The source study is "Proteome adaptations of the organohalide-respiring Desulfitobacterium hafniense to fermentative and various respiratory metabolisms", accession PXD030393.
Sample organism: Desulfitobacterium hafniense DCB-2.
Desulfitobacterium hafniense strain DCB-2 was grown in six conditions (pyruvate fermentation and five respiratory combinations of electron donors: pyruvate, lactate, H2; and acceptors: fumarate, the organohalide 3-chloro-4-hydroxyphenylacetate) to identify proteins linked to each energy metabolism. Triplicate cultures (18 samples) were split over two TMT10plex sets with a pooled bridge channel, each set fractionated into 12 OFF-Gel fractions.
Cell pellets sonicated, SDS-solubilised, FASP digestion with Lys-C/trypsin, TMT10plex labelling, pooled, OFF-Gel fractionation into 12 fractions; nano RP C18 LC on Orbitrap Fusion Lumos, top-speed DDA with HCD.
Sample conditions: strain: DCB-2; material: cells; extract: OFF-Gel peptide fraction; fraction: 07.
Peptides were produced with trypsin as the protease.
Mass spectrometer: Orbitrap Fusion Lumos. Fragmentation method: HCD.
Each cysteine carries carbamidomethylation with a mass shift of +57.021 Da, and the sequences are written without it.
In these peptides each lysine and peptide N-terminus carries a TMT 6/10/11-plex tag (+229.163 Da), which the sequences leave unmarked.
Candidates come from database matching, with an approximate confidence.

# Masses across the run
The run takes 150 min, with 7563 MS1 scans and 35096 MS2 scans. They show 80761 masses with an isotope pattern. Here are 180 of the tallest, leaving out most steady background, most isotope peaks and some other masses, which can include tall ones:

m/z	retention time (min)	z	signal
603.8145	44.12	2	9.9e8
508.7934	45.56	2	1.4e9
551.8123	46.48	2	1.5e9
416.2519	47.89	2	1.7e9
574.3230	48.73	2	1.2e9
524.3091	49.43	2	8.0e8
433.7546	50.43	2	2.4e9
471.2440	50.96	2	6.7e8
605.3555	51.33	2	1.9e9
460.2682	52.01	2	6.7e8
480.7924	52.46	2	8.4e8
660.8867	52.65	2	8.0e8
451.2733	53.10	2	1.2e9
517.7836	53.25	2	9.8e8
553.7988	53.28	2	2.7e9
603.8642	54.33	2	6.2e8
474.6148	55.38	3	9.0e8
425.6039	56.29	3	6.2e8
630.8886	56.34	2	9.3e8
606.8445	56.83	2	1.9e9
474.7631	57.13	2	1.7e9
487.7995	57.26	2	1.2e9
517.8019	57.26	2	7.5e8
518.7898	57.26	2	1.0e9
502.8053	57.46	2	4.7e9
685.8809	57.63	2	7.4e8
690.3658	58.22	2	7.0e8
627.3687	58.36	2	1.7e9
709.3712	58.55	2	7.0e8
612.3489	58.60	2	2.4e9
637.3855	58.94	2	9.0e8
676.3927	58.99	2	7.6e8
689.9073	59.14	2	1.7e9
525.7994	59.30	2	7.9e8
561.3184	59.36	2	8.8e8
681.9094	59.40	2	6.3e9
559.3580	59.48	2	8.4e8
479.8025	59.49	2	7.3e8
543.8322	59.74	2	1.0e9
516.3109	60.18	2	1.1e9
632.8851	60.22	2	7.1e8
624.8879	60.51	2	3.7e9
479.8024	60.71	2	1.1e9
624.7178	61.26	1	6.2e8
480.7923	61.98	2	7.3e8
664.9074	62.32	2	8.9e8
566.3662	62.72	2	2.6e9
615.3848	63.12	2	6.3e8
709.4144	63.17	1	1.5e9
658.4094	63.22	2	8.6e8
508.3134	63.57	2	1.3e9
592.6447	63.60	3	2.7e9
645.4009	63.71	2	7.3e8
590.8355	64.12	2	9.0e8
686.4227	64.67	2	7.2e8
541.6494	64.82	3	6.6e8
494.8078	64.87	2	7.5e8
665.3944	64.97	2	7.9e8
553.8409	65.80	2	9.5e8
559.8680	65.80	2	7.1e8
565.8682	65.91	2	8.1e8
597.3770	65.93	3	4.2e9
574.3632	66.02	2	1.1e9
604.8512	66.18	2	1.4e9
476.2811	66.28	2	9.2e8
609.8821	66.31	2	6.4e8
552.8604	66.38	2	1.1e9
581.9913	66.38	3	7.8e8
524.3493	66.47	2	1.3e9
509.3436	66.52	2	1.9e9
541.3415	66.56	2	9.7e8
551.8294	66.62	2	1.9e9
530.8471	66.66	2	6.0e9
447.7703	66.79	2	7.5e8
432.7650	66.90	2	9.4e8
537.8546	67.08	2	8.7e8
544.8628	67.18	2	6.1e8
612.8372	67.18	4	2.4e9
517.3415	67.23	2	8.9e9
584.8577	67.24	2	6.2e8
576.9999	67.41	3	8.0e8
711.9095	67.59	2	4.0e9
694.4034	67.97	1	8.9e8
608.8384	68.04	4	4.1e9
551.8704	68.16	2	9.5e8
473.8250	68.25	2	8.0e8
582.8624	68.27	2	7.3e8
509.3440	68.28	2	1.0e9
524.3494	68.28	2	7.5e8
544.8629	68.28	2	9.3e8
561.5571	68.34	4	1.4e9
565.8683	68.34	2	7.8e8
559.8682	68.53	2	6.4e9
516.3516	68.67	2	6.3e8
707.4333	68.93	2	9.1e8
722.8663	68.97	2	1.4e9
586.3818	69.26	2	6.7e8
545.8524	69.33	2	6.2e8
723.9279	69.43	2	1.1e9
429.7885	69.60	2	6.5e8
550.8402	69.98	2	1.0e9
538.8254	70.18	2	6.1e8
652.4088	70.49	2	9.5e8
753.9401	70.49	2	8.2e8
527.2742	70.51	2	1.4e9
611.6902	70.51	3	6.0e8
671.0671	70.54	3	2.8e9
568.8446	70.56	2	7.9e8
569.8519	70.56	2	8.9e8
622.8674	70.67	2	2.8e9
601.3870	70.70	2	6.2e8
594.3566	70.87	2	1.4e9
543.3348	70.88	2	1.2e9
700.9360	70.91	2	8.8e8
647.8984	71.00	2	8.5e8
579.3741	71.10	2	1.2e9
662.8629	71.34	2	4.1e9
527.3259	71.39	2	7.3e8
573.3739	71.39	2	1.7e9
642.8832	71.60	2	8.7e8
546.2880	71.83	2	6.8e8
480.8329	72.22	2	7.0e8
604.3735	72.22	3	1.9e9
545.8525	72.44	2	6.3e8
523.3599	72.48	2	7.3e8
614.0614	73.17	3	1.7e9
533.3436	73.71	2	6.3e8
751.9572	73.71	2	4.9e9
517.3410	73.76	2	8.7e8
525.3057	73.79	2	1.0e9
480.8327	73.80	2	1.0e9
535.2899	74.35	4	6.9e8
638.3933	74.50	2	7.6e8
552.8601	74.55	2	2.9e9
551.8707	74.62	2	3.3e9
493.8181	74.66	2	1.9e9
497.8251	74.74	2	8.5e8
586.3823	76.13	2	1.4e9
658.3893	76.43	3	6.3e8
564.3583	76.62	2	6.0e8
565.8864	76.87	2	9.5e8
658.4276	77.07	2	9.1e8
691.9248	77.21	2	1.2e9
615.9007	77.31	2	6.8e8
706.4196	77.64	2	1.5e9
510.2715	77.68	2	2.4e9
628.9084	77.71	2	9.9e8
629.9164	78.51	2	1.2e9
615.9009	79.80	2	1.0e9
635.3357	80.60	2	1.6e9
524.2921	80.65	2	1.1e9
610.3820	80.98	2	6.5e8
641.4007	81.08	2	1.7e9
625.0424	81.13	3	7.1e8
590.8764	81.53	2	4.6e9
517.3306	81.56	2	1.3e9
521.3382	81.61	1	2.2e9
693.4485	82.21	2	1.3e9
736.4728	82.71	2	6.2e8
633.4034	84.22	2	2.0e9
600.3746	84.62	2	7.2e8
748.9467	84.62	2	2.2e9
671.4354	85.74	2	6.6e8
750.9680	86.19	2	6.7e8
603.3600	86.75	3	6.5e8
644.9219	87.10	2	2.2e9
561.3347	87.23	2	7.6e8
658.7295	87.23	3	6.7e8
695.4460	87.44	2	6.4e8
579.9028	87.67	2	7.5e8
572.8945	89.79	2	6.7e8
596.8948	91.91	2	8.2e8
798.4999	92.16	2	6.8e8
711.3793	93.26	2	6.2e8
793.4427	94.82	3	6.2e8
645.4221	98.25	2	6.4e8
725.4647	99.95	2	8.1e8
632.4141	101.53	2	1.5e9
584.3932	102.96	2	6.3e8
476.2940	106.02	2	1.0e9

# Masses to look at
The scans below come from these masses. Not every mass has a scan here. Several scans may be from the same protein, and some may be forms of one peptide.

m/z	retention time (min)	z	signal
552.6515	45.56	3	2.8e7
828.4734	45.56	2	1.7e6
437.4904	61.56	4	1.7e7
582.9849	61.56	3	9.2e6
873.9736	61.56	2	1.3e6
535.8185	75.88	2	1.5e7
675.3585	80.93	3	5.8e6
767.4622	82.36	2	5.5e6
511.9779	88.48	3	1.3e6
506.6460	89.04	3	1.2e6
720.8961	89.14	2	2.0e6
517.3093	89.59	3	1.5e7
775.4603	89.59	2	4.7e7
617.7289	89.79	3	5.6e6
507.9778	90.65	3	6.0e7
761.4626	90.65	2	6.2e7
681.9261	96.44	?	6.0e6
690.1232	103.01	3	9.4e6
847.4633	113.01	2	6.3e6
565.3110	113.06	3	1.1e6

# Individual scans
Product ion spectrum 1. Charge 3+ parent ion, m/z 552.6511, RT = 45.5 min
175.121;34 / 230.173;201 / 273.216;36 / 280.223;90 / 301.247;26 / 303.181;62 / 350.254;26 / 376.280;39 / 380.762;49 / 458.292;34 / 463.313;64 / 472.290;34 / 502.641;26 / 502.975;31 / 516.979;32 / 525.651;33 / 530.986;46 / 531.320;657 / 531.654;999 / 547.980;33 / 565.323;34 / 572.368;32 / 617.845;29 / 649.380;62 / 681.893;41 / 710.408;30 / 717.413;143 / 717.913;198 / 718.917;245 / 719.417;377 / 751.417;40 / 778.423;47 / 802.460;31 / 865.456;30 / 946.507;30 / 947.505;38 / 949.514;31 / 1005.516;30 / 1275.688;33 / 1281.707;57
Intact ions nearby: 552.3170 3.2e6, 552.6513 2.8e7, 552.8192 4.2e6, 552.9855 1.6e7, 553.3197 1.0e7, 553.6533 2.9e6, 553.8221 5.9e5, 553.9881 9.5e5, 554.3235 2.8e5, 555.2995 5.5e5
Leading candidate: KGM(+15.99)SEGESK
Confidence: 0.90
Runners-up: -
From: Corrinoid protein DSY3155 (DSY3155, Q24SP8)
Assigned peaks: [(376.280, "y1"), (463.313, "y2"), (649.380, "y4"), (778.423, "y5"), (865.456, "y6"), (1005.516, "y8-CH4SO"), (531.320, "p-CH4SO^3"), (230.173, "tag ion"), (531.654, "p-CH4SO^3 isotope")]

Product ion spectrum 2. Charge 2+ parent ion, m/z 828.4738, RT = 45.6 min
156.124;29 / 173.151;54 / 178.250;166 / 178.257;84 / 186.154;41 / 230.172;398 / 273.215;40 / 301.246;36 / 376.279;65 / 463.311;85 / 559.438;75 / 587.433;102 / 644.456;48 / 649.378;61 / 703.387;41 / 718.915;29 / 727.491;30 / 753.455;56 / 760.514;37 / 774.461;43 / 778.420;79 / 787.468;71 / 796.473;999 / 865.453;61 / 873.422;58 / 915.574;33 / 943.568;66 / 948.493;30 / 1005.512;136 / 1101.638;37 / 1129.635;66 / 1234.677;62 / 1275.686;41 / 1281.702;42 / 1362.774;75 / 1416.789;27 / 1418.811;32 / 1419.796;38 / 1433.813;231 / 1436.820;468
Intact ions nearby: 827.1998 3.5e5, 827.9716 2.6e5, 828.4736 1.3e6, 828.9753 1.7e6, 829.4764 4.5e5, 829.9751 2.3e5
Same neutral mass as scan 1, at another charge and at about the same time. Recurring here: scan 1's y1, y2, y4, y5 and y6.
Leading candidate: KGM(+15.99)SEGESK
Confidence: 0.90
Runners-up: -
From: Corrinoid protein DSY3155 (DSY3155, Q24SP8)
Assigned peaks: [(376.279, "y1"), (463.311, "y2"), (649.378, "y4"), (778.420, "y5"), (865.453, "y6"), (587.433, "b1"), (644.456, "b2"), (948.493, "y7-CH4SO"), (1005.512, "y8-CH4SO"), (727.491, "b3-CH4SO"), (774.461, "b3-NH3"), (943.568, "b5-CH4SO"), (1129.635, "b7-CH4SO"), (559.438, "a1"), (796.473, "p-CH4SO^2"), (230.172, "tag ion")]

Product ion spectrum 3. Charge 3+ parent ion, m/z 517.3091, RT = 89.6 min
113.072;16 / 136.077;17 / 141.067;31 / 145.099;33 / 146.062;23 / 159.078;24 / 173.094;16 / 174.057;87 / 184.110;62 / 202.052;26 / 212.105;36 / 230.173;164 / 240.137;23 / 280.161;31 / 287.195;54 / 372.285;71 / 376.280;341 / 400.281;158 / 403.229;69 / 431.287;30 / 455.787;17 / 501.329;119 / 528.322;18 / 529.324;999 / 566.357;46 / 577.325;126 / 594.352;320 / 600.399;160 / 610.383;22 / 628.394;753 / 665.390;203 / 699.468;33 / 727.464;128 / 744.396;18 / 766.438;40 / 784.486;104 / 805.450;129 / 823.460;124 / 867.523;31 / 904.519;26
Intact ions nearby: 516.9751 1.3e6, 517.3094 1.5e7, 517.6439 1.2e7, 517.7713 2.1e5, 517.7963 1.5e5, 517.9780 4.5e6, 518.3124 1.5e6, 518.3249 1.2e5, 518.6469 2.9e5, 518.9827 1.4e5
Leading candidate: GIEVVGTAW(+31.99)K
Confidence: 0.90
Runners-up: -
From: Corrinoid protein DSY3155 (DSY3155, Q24SP8)
Assigned peaks: [(376.280, "y1"), (594.352, "y2"), (665.390, "y3"), (766.438, "y4"), (823.460, "y5"), (287.195, "b1"), (400.281, "b2"), (529.324, "b3"), (628.394, "b4"), (727.464, "b5"), (784.486, "b6"), (577.325, "y2-NH3"), (805.450, "y5-H2O"), (403.229, "y5-H2O^2"), (904.519, "y6-H2O"), (610.383, "b4-H2O"), (867.523, "b7-H2O"), (372.285, "a2"), (501.329, "a3"), (600.399, "a4"), (699.468, "a5"), (141.067, "internal GT-H2O"), (145.099, "internal TA-CO"), (159.078, "internal GT"), (173.094, "internal TA"), (230.173, "tag ion")]

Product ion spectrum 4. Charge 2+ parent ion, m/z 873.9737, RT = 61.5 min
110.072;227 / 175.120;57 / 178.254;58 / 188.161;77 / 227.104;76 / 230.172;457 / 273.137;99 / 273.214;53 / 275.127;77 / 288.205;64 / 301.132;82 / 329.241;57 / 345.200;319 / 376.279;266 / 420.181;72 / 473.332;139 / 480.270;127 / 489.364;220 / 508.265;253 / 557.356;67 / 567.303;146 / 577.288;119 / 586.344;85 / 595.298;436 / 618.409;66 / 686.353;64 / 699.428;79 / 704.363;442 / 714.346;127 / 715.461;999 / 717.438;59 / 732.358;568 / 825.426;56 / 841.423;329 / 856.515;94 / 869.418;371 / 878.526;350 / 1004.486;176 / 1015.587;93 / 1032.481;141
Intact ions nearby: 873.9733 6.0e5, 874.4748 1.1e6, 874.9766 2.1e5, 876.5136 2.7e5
Leading candidate: DYSHHYPELK
Confidence: 0.99
Runners-up: -
From: Alanine--tRNA ligase (alaS, Q24UT2)
Assigned peaks: [(376.279, "y1"), (489.364, "y2"), (618.409, "y3"), (715.461, "y4"), (878.526, "y5"), (1015.587, "y6"), (345.200, "b1"), (508.265, "b2"), (595.298, "b3"), (732.358, "b4"), (869.418, "b5"), (1032.481, "b6"), (577.288, "b3-H2O"), (714.346, "b4-H2O"), (480.270, "a2"), (567.303, "a3"), (704.363, "a4"), (841.423, "a5"), (1004.486, "a6"), (227.104, "internal PE"), (273.137, "internal HY-CO"), (275.127, "internal HH"), (301.132, "internal HY"), (110.072, "imm(H)"), (230.172, "tag ion")]

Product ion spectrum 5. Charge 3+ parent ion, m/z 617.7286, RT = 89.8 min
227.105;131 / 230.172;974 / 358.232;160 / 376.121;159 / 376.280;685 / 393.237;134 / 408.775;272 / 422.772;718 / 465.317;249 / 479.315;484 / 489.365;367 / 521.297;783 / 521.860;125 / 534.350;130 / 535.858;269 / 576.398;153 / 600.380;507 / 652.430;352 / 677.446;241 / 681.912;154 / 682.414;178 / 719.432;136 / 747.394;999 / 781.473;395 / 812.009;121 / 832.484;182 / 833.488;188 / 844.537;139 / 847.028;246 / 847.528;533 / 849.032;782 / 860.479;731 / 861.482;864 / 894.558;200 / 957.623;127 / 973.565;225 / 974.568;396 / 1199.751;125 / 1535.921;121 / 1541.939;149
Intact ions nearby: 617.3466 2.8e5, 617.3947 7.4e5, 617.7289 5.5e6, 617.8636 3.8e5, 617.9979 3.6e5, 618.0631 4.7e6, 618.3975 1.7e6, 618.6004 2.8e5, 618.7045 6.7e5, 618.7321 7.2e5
Leading candidate: QKELIEYLK
Confidence: 0.99
Runners-up: -
From: Corrinoid protein DSY3155 (DSY3155, Q24SP8)
Assigned peaks: [(376.280, "y1"), (489.365, "y2"), (652.430, "y3"), (781.473, "y4"), (894.558, "y5"), (358.232, "b1"), (844.537, "b3"), (422.772, "b3^2"), (957.623, "b4"), (479.315, "b4^2"), (535.858, "b5^2"), (1199.751, "b6"), (600.380, "b6^2"), (681.912, "b7^2"), (230.172, "tag ion"), (682.414, "b7^2 isotope")]

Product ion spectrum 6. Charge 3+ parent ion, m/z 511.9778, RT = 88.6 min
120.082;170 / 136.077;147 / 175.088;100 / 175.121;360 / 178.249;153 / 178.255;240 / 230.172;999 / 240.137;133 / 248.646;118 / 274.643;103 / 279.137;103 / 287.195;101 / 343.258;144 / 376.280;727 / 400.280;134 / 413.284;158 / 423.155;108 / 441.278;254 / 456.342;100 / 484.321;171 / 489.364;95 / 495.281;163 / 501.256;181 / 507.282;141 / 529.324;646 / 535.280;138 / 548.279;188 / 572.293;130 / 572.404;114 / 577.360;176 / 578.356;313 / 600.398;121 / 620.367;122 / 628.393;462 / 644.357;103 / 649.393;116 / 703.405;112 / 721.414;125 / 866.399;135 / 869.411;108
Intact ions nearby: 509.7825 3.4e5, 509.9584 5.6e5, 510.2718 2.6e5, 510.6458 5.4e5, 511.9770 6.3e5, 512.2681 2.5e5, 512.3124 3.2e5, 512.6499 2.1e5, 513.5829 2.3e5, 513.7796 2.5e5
Against scan 3, this peptide measures about 15.99 Da lighter. The peaks in common include scan 3's b1, b2, b3, b4 and y1. Shifted by that mass: scan 3's y2 to 578.356, y3 to 649.393.
Leading candidate: GIEVVGTAW(+15.99)K
Confidence: 0.90
Runners-up: -
From: Corrinoid protein DSY3155 (DSY3155, Q24SP8)
Assigned peaks: [(376.280, "y1"), (578.356, "y2"), (649.393, "y3"), (287.195, "b1"), (400.280, "b2"), (529.324, "b3"), (628.393, "b4"), (600.398, "a4"), (441.278, "internal IEVV"), (230.172, "tag ion")]

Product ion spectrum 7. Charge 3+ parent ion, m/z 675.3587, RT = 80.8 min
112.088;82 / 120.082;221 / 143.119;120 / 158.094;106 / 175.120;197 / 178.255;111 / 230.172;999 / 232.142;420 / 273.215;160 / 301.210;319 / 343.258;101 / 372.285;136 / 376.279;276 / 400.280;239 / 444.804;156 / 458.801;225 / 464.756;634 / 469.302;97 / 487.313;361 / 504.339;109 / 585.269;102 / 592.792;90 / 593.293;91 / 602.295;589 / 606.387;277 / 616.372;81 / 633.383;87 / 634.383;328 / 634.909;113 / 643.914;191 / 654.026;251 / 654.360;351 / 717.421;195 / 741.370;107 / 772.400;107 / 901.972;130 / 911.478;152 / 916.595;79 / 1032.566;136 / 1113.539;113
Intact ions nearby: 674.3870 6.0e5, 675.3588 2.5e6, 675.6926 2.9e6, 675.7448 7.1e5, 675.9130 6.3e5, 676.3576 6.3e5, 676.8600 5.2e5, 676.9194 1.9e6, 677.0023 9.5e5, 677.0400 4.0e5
Leading candidate: AVSFM(+15.99)LSDGIRPGSEGR
Confidence: 0.99
Runners-up: -
From: Alanine--tRNA ligase (alaS, Q24UT2)
Assigned peaks: [(175.120, "y1"), (232.142, "y2"), (602.295, "y6"), (464.756, "y9^2"), (301.210, "b1"), (400.280, "b2"), (487.313, "b3"), (634.383, "b4"), (158.094, "y1-NH3"), (585.269, "y6-NH3"), (741.370, "y7-NH3"), (911.478, "y9-NH3"), (1113.539, "y11-NH3"), (469.302, "b3-H2O"), (616.372, "b4-H2O"), (717.421, "b5-CH4SO"), (1032.566, "b8-CH4SO"), (273.215, "a1"), (372.285, "a2"), (606.387, "a4"), (654.026, "p-CH4SO^3"), (112.088, "imm(R-NH3)"), (120.082, "imm(F)"), (230.172, "tag ion"), (654.360, "p-CH4SO^3 isotope")]

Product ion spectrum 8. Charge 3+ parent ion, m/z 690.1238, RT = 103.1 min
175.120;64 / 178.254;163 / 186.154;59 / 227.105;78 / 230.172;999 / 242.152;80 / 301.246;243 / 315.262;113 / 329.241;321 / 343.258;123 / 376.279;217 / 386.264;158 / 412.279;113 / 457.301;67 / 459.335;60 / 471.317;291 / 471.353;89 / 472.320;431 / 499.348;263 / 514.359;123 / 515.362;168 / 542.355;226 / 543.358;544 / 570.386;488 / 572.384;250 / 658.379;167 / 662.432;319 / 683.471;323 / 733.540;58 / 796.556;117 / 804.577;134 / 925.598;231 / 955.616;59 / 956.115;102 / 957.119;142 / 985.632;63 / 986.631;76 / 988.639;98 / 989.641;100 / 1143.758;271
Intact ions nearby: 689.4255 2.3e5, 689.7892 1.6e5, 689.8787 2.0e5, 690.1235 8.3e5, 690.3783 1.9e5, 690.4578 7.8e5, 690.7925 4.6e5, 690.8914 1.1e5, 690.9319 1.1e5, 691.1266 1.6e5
Leading candidate: VGLAILEPEIAKK
Confidence: 0.99
Runners-up: -
From: Corrinoid protein DSY3155 (DSY3155, Q24SP8)
Assigned peaks: [(376.279, "y1"), (733.540, "y2"), (804.577, "y3"), (459.335, "y4^2"), (1143.758, "y6"), (572.384, "y6^2"), (329.241, "b1"), (386.264, "b2"), (499.348, "b3"), (570.386, "b4"), (683.471, "b5"), (796.556, "b6"), (925.598, "b7"), (301.246, "a1"), (471.353, "a3"), (227.105, "internal EP"), (242.152, "internal GLA"), (230.172, "tag ion")]

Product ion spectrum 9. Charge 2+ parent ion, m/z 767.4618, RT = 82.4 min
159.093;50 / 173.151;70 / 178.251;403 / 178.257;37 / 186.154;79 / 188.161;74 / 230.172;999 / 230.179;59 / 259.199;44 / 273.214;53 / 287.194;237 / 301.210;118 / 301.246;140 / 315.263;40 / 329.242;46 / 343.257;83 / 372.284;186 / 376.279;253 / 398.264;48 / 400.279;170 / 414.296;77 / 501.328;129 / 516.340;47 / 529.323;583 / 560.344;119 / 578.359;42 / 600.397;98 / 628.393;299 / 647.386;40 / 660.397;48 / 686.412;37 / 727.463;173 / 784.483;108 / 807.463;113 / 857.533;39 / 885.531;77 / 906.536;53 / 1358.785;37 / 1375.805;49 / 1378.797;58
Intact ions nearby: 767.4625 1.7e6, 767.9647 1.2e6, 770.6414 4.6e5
The same neutral mass as scan 6, at another charge, but 6 min earlier. Recurring here: that scan's b1, b2, b3, b4, y1 and y2.
Leading candidate: GIEVVGTAW(+15.99)K
Confidence: 0.90
Runners-up: -
From: Corrinoid protein DSY3155 (DSY3155, Q24SP8)
Assigned peaks: [(376.279, "y1"), (578.359, "y2"), (807.463, "y5"), (906.536, "y6"), (287.194, "b1"), (400.279, "b2"), (529.323, "b3"), (628.393, "b4"), (727.463, "b5"), (784.483, "b6"), (885.531, "b7"), (560.344, "y2-H2O"), (259.199, "a1"), (372.284, "a2"), (501.328, "a3"), (600.397, "a4"), (857.533, "a7"), (159.093, "imm(W)"), (230.172, "tag ion")]

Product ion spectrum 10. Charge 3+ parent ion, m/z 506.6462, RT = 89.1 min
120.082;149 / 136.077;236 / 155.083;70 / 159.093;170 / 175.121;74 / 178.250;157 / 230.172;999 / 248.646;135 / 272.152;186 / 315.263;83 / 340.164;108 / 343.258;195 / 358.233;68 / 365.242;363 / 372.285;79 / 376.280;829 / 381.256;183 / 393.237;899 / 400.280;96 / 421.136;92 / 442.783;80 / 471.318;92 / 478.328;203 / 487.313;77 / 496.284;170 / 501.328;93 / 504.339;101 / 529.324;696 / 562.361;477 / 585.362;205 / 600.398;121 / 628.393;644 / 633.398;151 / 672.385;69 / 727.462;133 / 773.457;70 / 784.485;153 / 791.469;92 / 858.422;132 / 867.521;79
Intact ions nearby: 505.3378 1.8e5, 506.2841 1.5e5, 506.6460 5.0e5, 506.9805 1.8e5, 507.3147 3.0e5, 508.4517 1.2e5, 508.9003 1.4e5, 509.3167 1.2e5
Compared with scan 9, the neutral mass is about 15.99 Da lighter. The peaks in common include that scan's b2, b3, b4, b5, b6 and y1. Shifted by that mass: scan 9's y2 to 562.361, y5 to 791.469.
Leading candidate: GIEVVGTAWK
Confidence: 0.98
Runners-up: -
From: Corrinoid protein DSY3155 (DSY3155, Q24SP8)
Assigned peaks: [(376.280, "y1"), (562.361, "y2"), (633.398, "y3"), (791.469, "y5"), (400.280, "b2"), (529.324, "b3"), (628.393, "b4"), (727.462, "b5"), (784.485, "b6"), (773.457, "y5-H2O"), (867.521, "b7-H2O"), (372.285, "a2"), (501.328, "a3"), (600.398, "a4"), (159.093, "imm(W)"), (230.172, "tag ion")]

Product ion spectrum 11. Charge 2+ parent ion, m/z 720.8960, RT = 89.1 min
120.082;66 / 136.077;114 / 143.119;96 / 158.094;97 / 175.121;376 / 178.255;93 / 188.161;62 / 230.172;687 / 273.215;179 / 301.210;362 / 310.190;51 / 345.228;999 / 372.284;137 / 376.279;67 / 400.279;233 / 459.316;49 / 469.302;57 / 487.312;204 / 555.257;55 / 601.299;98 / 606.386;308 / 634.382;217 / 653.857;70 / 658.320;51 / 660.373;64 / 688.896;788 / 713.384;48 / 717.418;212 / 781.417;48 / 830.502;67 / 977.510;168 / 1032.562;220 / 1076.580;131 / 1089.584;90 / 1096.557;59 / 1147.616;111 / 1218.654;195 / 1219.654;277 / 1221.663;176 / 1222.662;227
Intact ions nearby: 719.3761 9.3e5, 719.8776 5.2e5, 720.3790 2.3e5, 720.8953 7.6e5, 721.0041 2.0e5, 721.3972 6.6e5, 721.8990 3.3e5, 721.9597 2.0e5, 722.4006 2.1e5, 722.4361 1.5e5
Relative to scan 7, the neutral mass is about 583.28 Da lighter. The peaks in common include that scan's b1, b2, b3, b4 and y1.
Leading candidate: AVSFM(+15.99)LSDGIR
Confidence: 0.99
Runners-up: -
From: Alanine--tRNA ligase (alaS, Q24UT2)
Assigned peaks: [(175.121, "y1"), (345.228, "y3"), (660.373, "y6"), (301.210, "b1"), (400.279, "b2"), (487.312, "b3"), (634.382, "b4"), (781.417, "b5"), (1096.557, "b8"), (158.094, "y1-NH3"), (977.510, "y9-CH4SO"), (1076.580, "y10-CH4SO"), (469.302, "b3-H2O"), (717.418, "b5-CH4SO"), (830.502, "b6-CH4SO"), (1032.562, "b8-CH4SO"), (1089.584, "b9-CH4SO"), (273.215, "a1"), (372.284, "a2"), (459.316, "a3"), (606.386, "a4"), (688.896, "p-CH4SO^2"), (120.082, "imm(F)"), (230.172, "tag ion")]

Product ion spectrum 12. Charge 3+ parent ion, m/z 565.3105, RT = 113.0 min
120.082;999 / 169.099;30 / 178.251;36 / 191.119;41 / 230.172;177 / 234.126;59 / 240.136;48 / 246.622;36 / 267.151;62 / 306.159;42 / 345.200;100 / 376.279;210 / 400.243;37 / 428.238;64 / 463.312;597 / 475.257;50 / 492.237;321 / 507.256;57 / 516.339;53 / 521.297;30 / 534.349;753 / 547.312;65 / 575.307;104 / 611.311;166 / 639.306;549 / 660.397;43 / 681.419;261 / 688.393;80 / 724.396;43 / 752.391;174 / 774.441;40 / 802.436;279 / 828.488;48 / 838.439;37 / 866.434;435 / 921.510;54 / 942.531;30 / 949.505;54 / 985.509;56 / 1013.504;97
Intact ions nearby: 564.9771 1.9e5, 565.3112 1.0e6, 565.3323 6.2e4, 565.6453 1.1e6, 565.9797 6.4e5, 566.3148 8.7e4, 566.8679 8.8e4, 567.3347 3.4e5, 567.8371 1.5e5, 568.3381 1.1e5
Leading candidate: DM(+15.99)FLNFFASK
Confidence: 0.99
Runners-up: -
From: Alanine--tRNA ligase (alaS, Q24UT2)
Assigned peaks: [(376.279, "y1"), (463.312, "y2"), (534.349, "y3"), (681.419, "y4"), (828.488, "y5"), (942.531, "y6"), (345.200, "b1"), (492.237, "b2"), (639.306, "b3"), (752.391, "b4"), (866.434, "b5"), (1013.504, "b6"), (516.339, "y3-H2O"), (428.238, "b2-CH4SO"), (575.307, "b3-CH4SO"), (688.393, "b4-CH4SO"), (802.436, "b5-CH4SO"), (949.505, "b6-CH4SO"), (611.311, "a3"), (724.396, "a4"), (838.439, "a5"), (985.509, "a6"), (120.082, "imm(F)"), (230.172, "tag ion")]

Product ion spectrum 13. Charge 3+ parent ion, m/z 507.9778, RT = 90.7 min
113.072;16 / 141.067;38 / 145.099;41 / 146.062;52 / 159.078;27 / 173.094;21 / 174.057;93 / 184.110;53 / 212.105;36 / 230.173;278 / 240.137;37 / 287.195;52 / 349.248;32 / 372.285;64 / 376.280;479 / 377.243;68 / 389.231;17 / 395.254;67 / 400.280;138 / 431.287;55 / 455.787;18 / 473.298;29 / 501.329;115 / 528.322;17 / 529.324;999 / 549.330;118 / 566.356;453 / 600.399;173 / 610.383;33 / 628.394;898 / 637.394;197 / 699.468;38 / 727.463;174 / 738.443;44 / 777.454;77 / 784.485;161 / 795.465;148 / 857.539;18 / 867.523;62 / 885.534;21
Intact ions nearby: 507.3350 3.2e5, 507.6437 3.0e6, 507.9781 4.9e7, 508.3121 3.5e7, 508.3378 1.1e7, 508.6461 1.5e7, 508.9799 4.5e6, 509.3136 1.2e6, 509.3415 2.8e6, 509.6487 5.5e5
Against scan 10, this peptide measures about 3.99 Da heavier. Recurring here: that scan's b2, b3, b4, b5, b6 and y1. Moved by the same mass: that scan's y2 to 566.356, y3 to 637.394, y5 to 795.465.
Leading candidate: GIEVVGTAW(+3.99)K
Confidence: 0.90
Runners-up: -
From: Corrinoid protein DSY3155 (DSY3155, Q24SP8)
Assigned peaks: [(376.280, "y1"), (566.356, "y2"), (637.394, "y3"), (738.443, "y4"), (795.465, "y5"), (287.195, "b1"), (400.280, "b2"), (529.324, "b3"), (628.394, "b4"), (727.463, "b5"), (784.485, "b6"), (885.534, "b7"), (549.330, "y2-NH3"), (777.454, "y5-H2O"), (389.231, "y5-H2O^2"), (610.383, "b4-H2O"), (867.523, "b7-H2O"), (372.285, "a2"), (501.329, "a3"), (600.399, "a4"), (699.468, "a5"), (857.539, "a7"), (141.067, "internal GT-H2O"), (145.099, "internal TA-CO"), (159.078, "internal GT"), (173.094, "internal TA"), (230.173, "tag ion")]

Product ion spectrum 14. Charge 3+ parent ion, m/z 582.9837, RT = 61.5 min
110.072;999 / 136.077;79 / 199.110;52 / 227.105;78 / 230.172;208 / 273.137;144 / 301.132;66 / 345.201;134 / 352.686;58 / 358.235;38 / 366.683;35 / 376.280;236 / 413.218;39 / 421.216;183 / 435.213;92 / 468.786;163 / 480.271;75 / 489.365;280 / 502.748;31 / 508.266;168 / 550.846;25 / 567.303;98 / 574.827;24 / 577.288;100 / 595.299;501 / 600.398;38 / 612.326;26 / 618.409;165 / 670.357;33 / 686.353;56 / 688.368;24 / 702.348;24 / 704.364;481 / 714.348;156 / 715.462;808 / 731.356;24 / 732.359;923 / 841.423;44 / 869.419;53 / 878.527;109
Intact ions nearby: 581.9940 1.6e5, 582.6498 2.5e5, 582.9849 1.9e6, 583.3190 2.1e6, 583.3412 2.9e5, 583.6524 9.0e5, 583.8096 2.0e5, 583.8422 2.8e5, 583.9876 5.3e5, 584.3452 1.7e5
Same neutral mass as scan 4, at another charge and at about the same time. Recurring here: that scan's b3, b4, b5, y1, y2, y3, y4 and y5.
Leading candidate: DYSHHYPELK
Confidence: 0.99
Runners-up: -
From: Alanine--tRNA ligase (alaS, Q24UT2)
Assigned peaks: [(376.280, "y1"), (489.365, "y2"), (618.409, "y3"), (715.462, "y4"), (358.235, "y4^2"), (878.527, "y5"), (345.201, "b1"), (508.266, "b2"), (595.299, "b3"), (732.359, "b4"), (366.683, "b4^2"), (869.419, "b5"), (435.213, "b5^2"), (600.398, "y3-H2O"), (577.288, "b3-H2O"), (714.348, "b4-H2O"), (480.271, "a2"), (567.303, "a3"), (704.364, "a4"), (841.423, "a5"), (199.110, "internal PE-CO"), (227.105, "internal PE"), (273.137, "internal HY-CO"), (301.132, "internal HY"), (110.072, "imm(H)"), (136.077, "imm(Y)"), (230.172, "tag ion")]

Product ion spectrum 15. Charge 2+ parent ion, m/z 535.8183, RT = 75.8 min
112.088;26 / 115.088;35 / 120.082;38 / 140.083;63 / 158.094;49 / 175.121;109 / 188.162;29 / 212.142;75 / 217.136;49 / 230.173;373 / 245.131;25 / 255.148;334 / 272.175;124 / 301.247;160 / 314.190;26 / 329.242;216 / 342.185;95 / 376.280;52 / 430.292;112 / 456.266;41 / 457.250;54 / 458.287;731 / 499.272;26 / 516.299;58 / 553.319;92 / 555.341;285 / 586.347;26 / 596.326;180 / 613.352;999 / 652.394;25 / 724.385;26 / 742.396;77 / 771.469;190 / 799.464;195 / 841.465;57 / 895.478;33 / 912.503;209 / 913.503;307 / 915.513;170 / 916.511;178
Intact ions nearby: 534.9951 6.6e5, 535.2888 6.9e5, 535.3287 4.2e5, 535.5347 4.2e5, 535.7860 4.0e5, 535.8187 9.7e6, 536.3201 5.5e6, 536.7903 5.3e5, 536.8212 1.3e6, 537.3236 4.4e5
Leading candidate: VEPPFPR
Confidence: 0.99
Runners-up: -
From: Alanine--tRNA ligase (alaS, Q24UT2)
Assigned peaks: [(175.121, "y1"), (272.175, "y2"), (516.299, "y4"), (613.352, "y5"), (742.396, "y6"), (329.242, "b1"), (458.287, "b2"), (555.341, "b3"), (652.394, "b4"), (799.464, "b5"), (158.094, "y1-NH3"), (255.148, "y2-NH3"), (499.272, "y4-NH3"), (596.326, "y5-NH3"), (724.385, "y6-H2O"), (301.247, "a1"), (430.292, "a2"), (771.469, "a5"), (217.136, "internal PF-CO"), (245.131, "internal PF"), (342.185, "internal PPF"), (112.088, "imm(R-NH3)"), (120.082, "imm(F)"), (230.173, "tag ion")]

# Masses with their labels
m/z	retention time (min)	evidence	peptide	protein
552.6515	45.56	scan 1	KGM(+15.99)SEGESK	DSY3155
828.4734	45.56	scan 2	KGM(+15.99)SEGESK	DSY3155
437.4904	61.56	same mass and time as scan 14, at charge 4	DYSHHYPELK	alaS
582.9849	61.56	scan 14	DYSHHYPELK	alaS
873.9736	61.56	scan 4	DYSHHYPELK	alaS
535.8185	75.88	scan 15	VEPPFPR	alaS
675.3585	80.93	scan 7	AVSFM(+15.99)LSDGIRPGSEGR	alaS
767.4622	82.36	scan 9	GIEVVGTAW(+15.99)K	DSY3155
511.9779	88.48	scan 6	GIEVVGTAW(+15.99)K	DSY3155
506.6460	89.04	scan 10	GIEVVGTAWK	DSY3155
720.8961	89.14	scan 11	AVSFM(+15.99)LSDGIR	alaS
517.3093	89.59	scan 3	GIEVVGTAW(+31.99)K	DSY3155
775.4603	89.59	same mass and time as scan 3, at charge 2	GIEVVGTAW(+31.99)K	DSY3155
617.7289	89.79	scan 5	QKELIEYLK	DSY3155
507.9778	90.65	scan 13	GIEVVGTAW(+3.99)K	DSY3155
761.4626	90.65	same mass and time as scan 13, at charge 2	GIEVVGTAW(+3.99)K	DSY3155
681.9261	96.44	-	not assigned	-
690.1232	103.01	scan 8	VGLAILEPEIAKK	DSY3155
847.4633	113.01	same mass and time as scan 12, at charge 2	DM(+15.99)FLNFFASK	alaS
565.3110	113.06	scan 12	DM(+15.99)FLNFFASK	alaS

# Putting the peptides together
- Scans 1, 2, 3, 5, 6, 8, 9, 10 and 13: 4 peptides of Corrinoid protein DSY3155 (DSY3155, Q24SP8). These scans cover residues 46-55, 73-93 and 161-169 of its 216 residues.
- Scans 4, 7, 11, 12, 14 and 15: 5 peptides of Alanine--tRNA ligase (alaS, Q24UT2). These scans cover residues 9-18, 54-60, 279-295 and 330-339 of its 875 residues.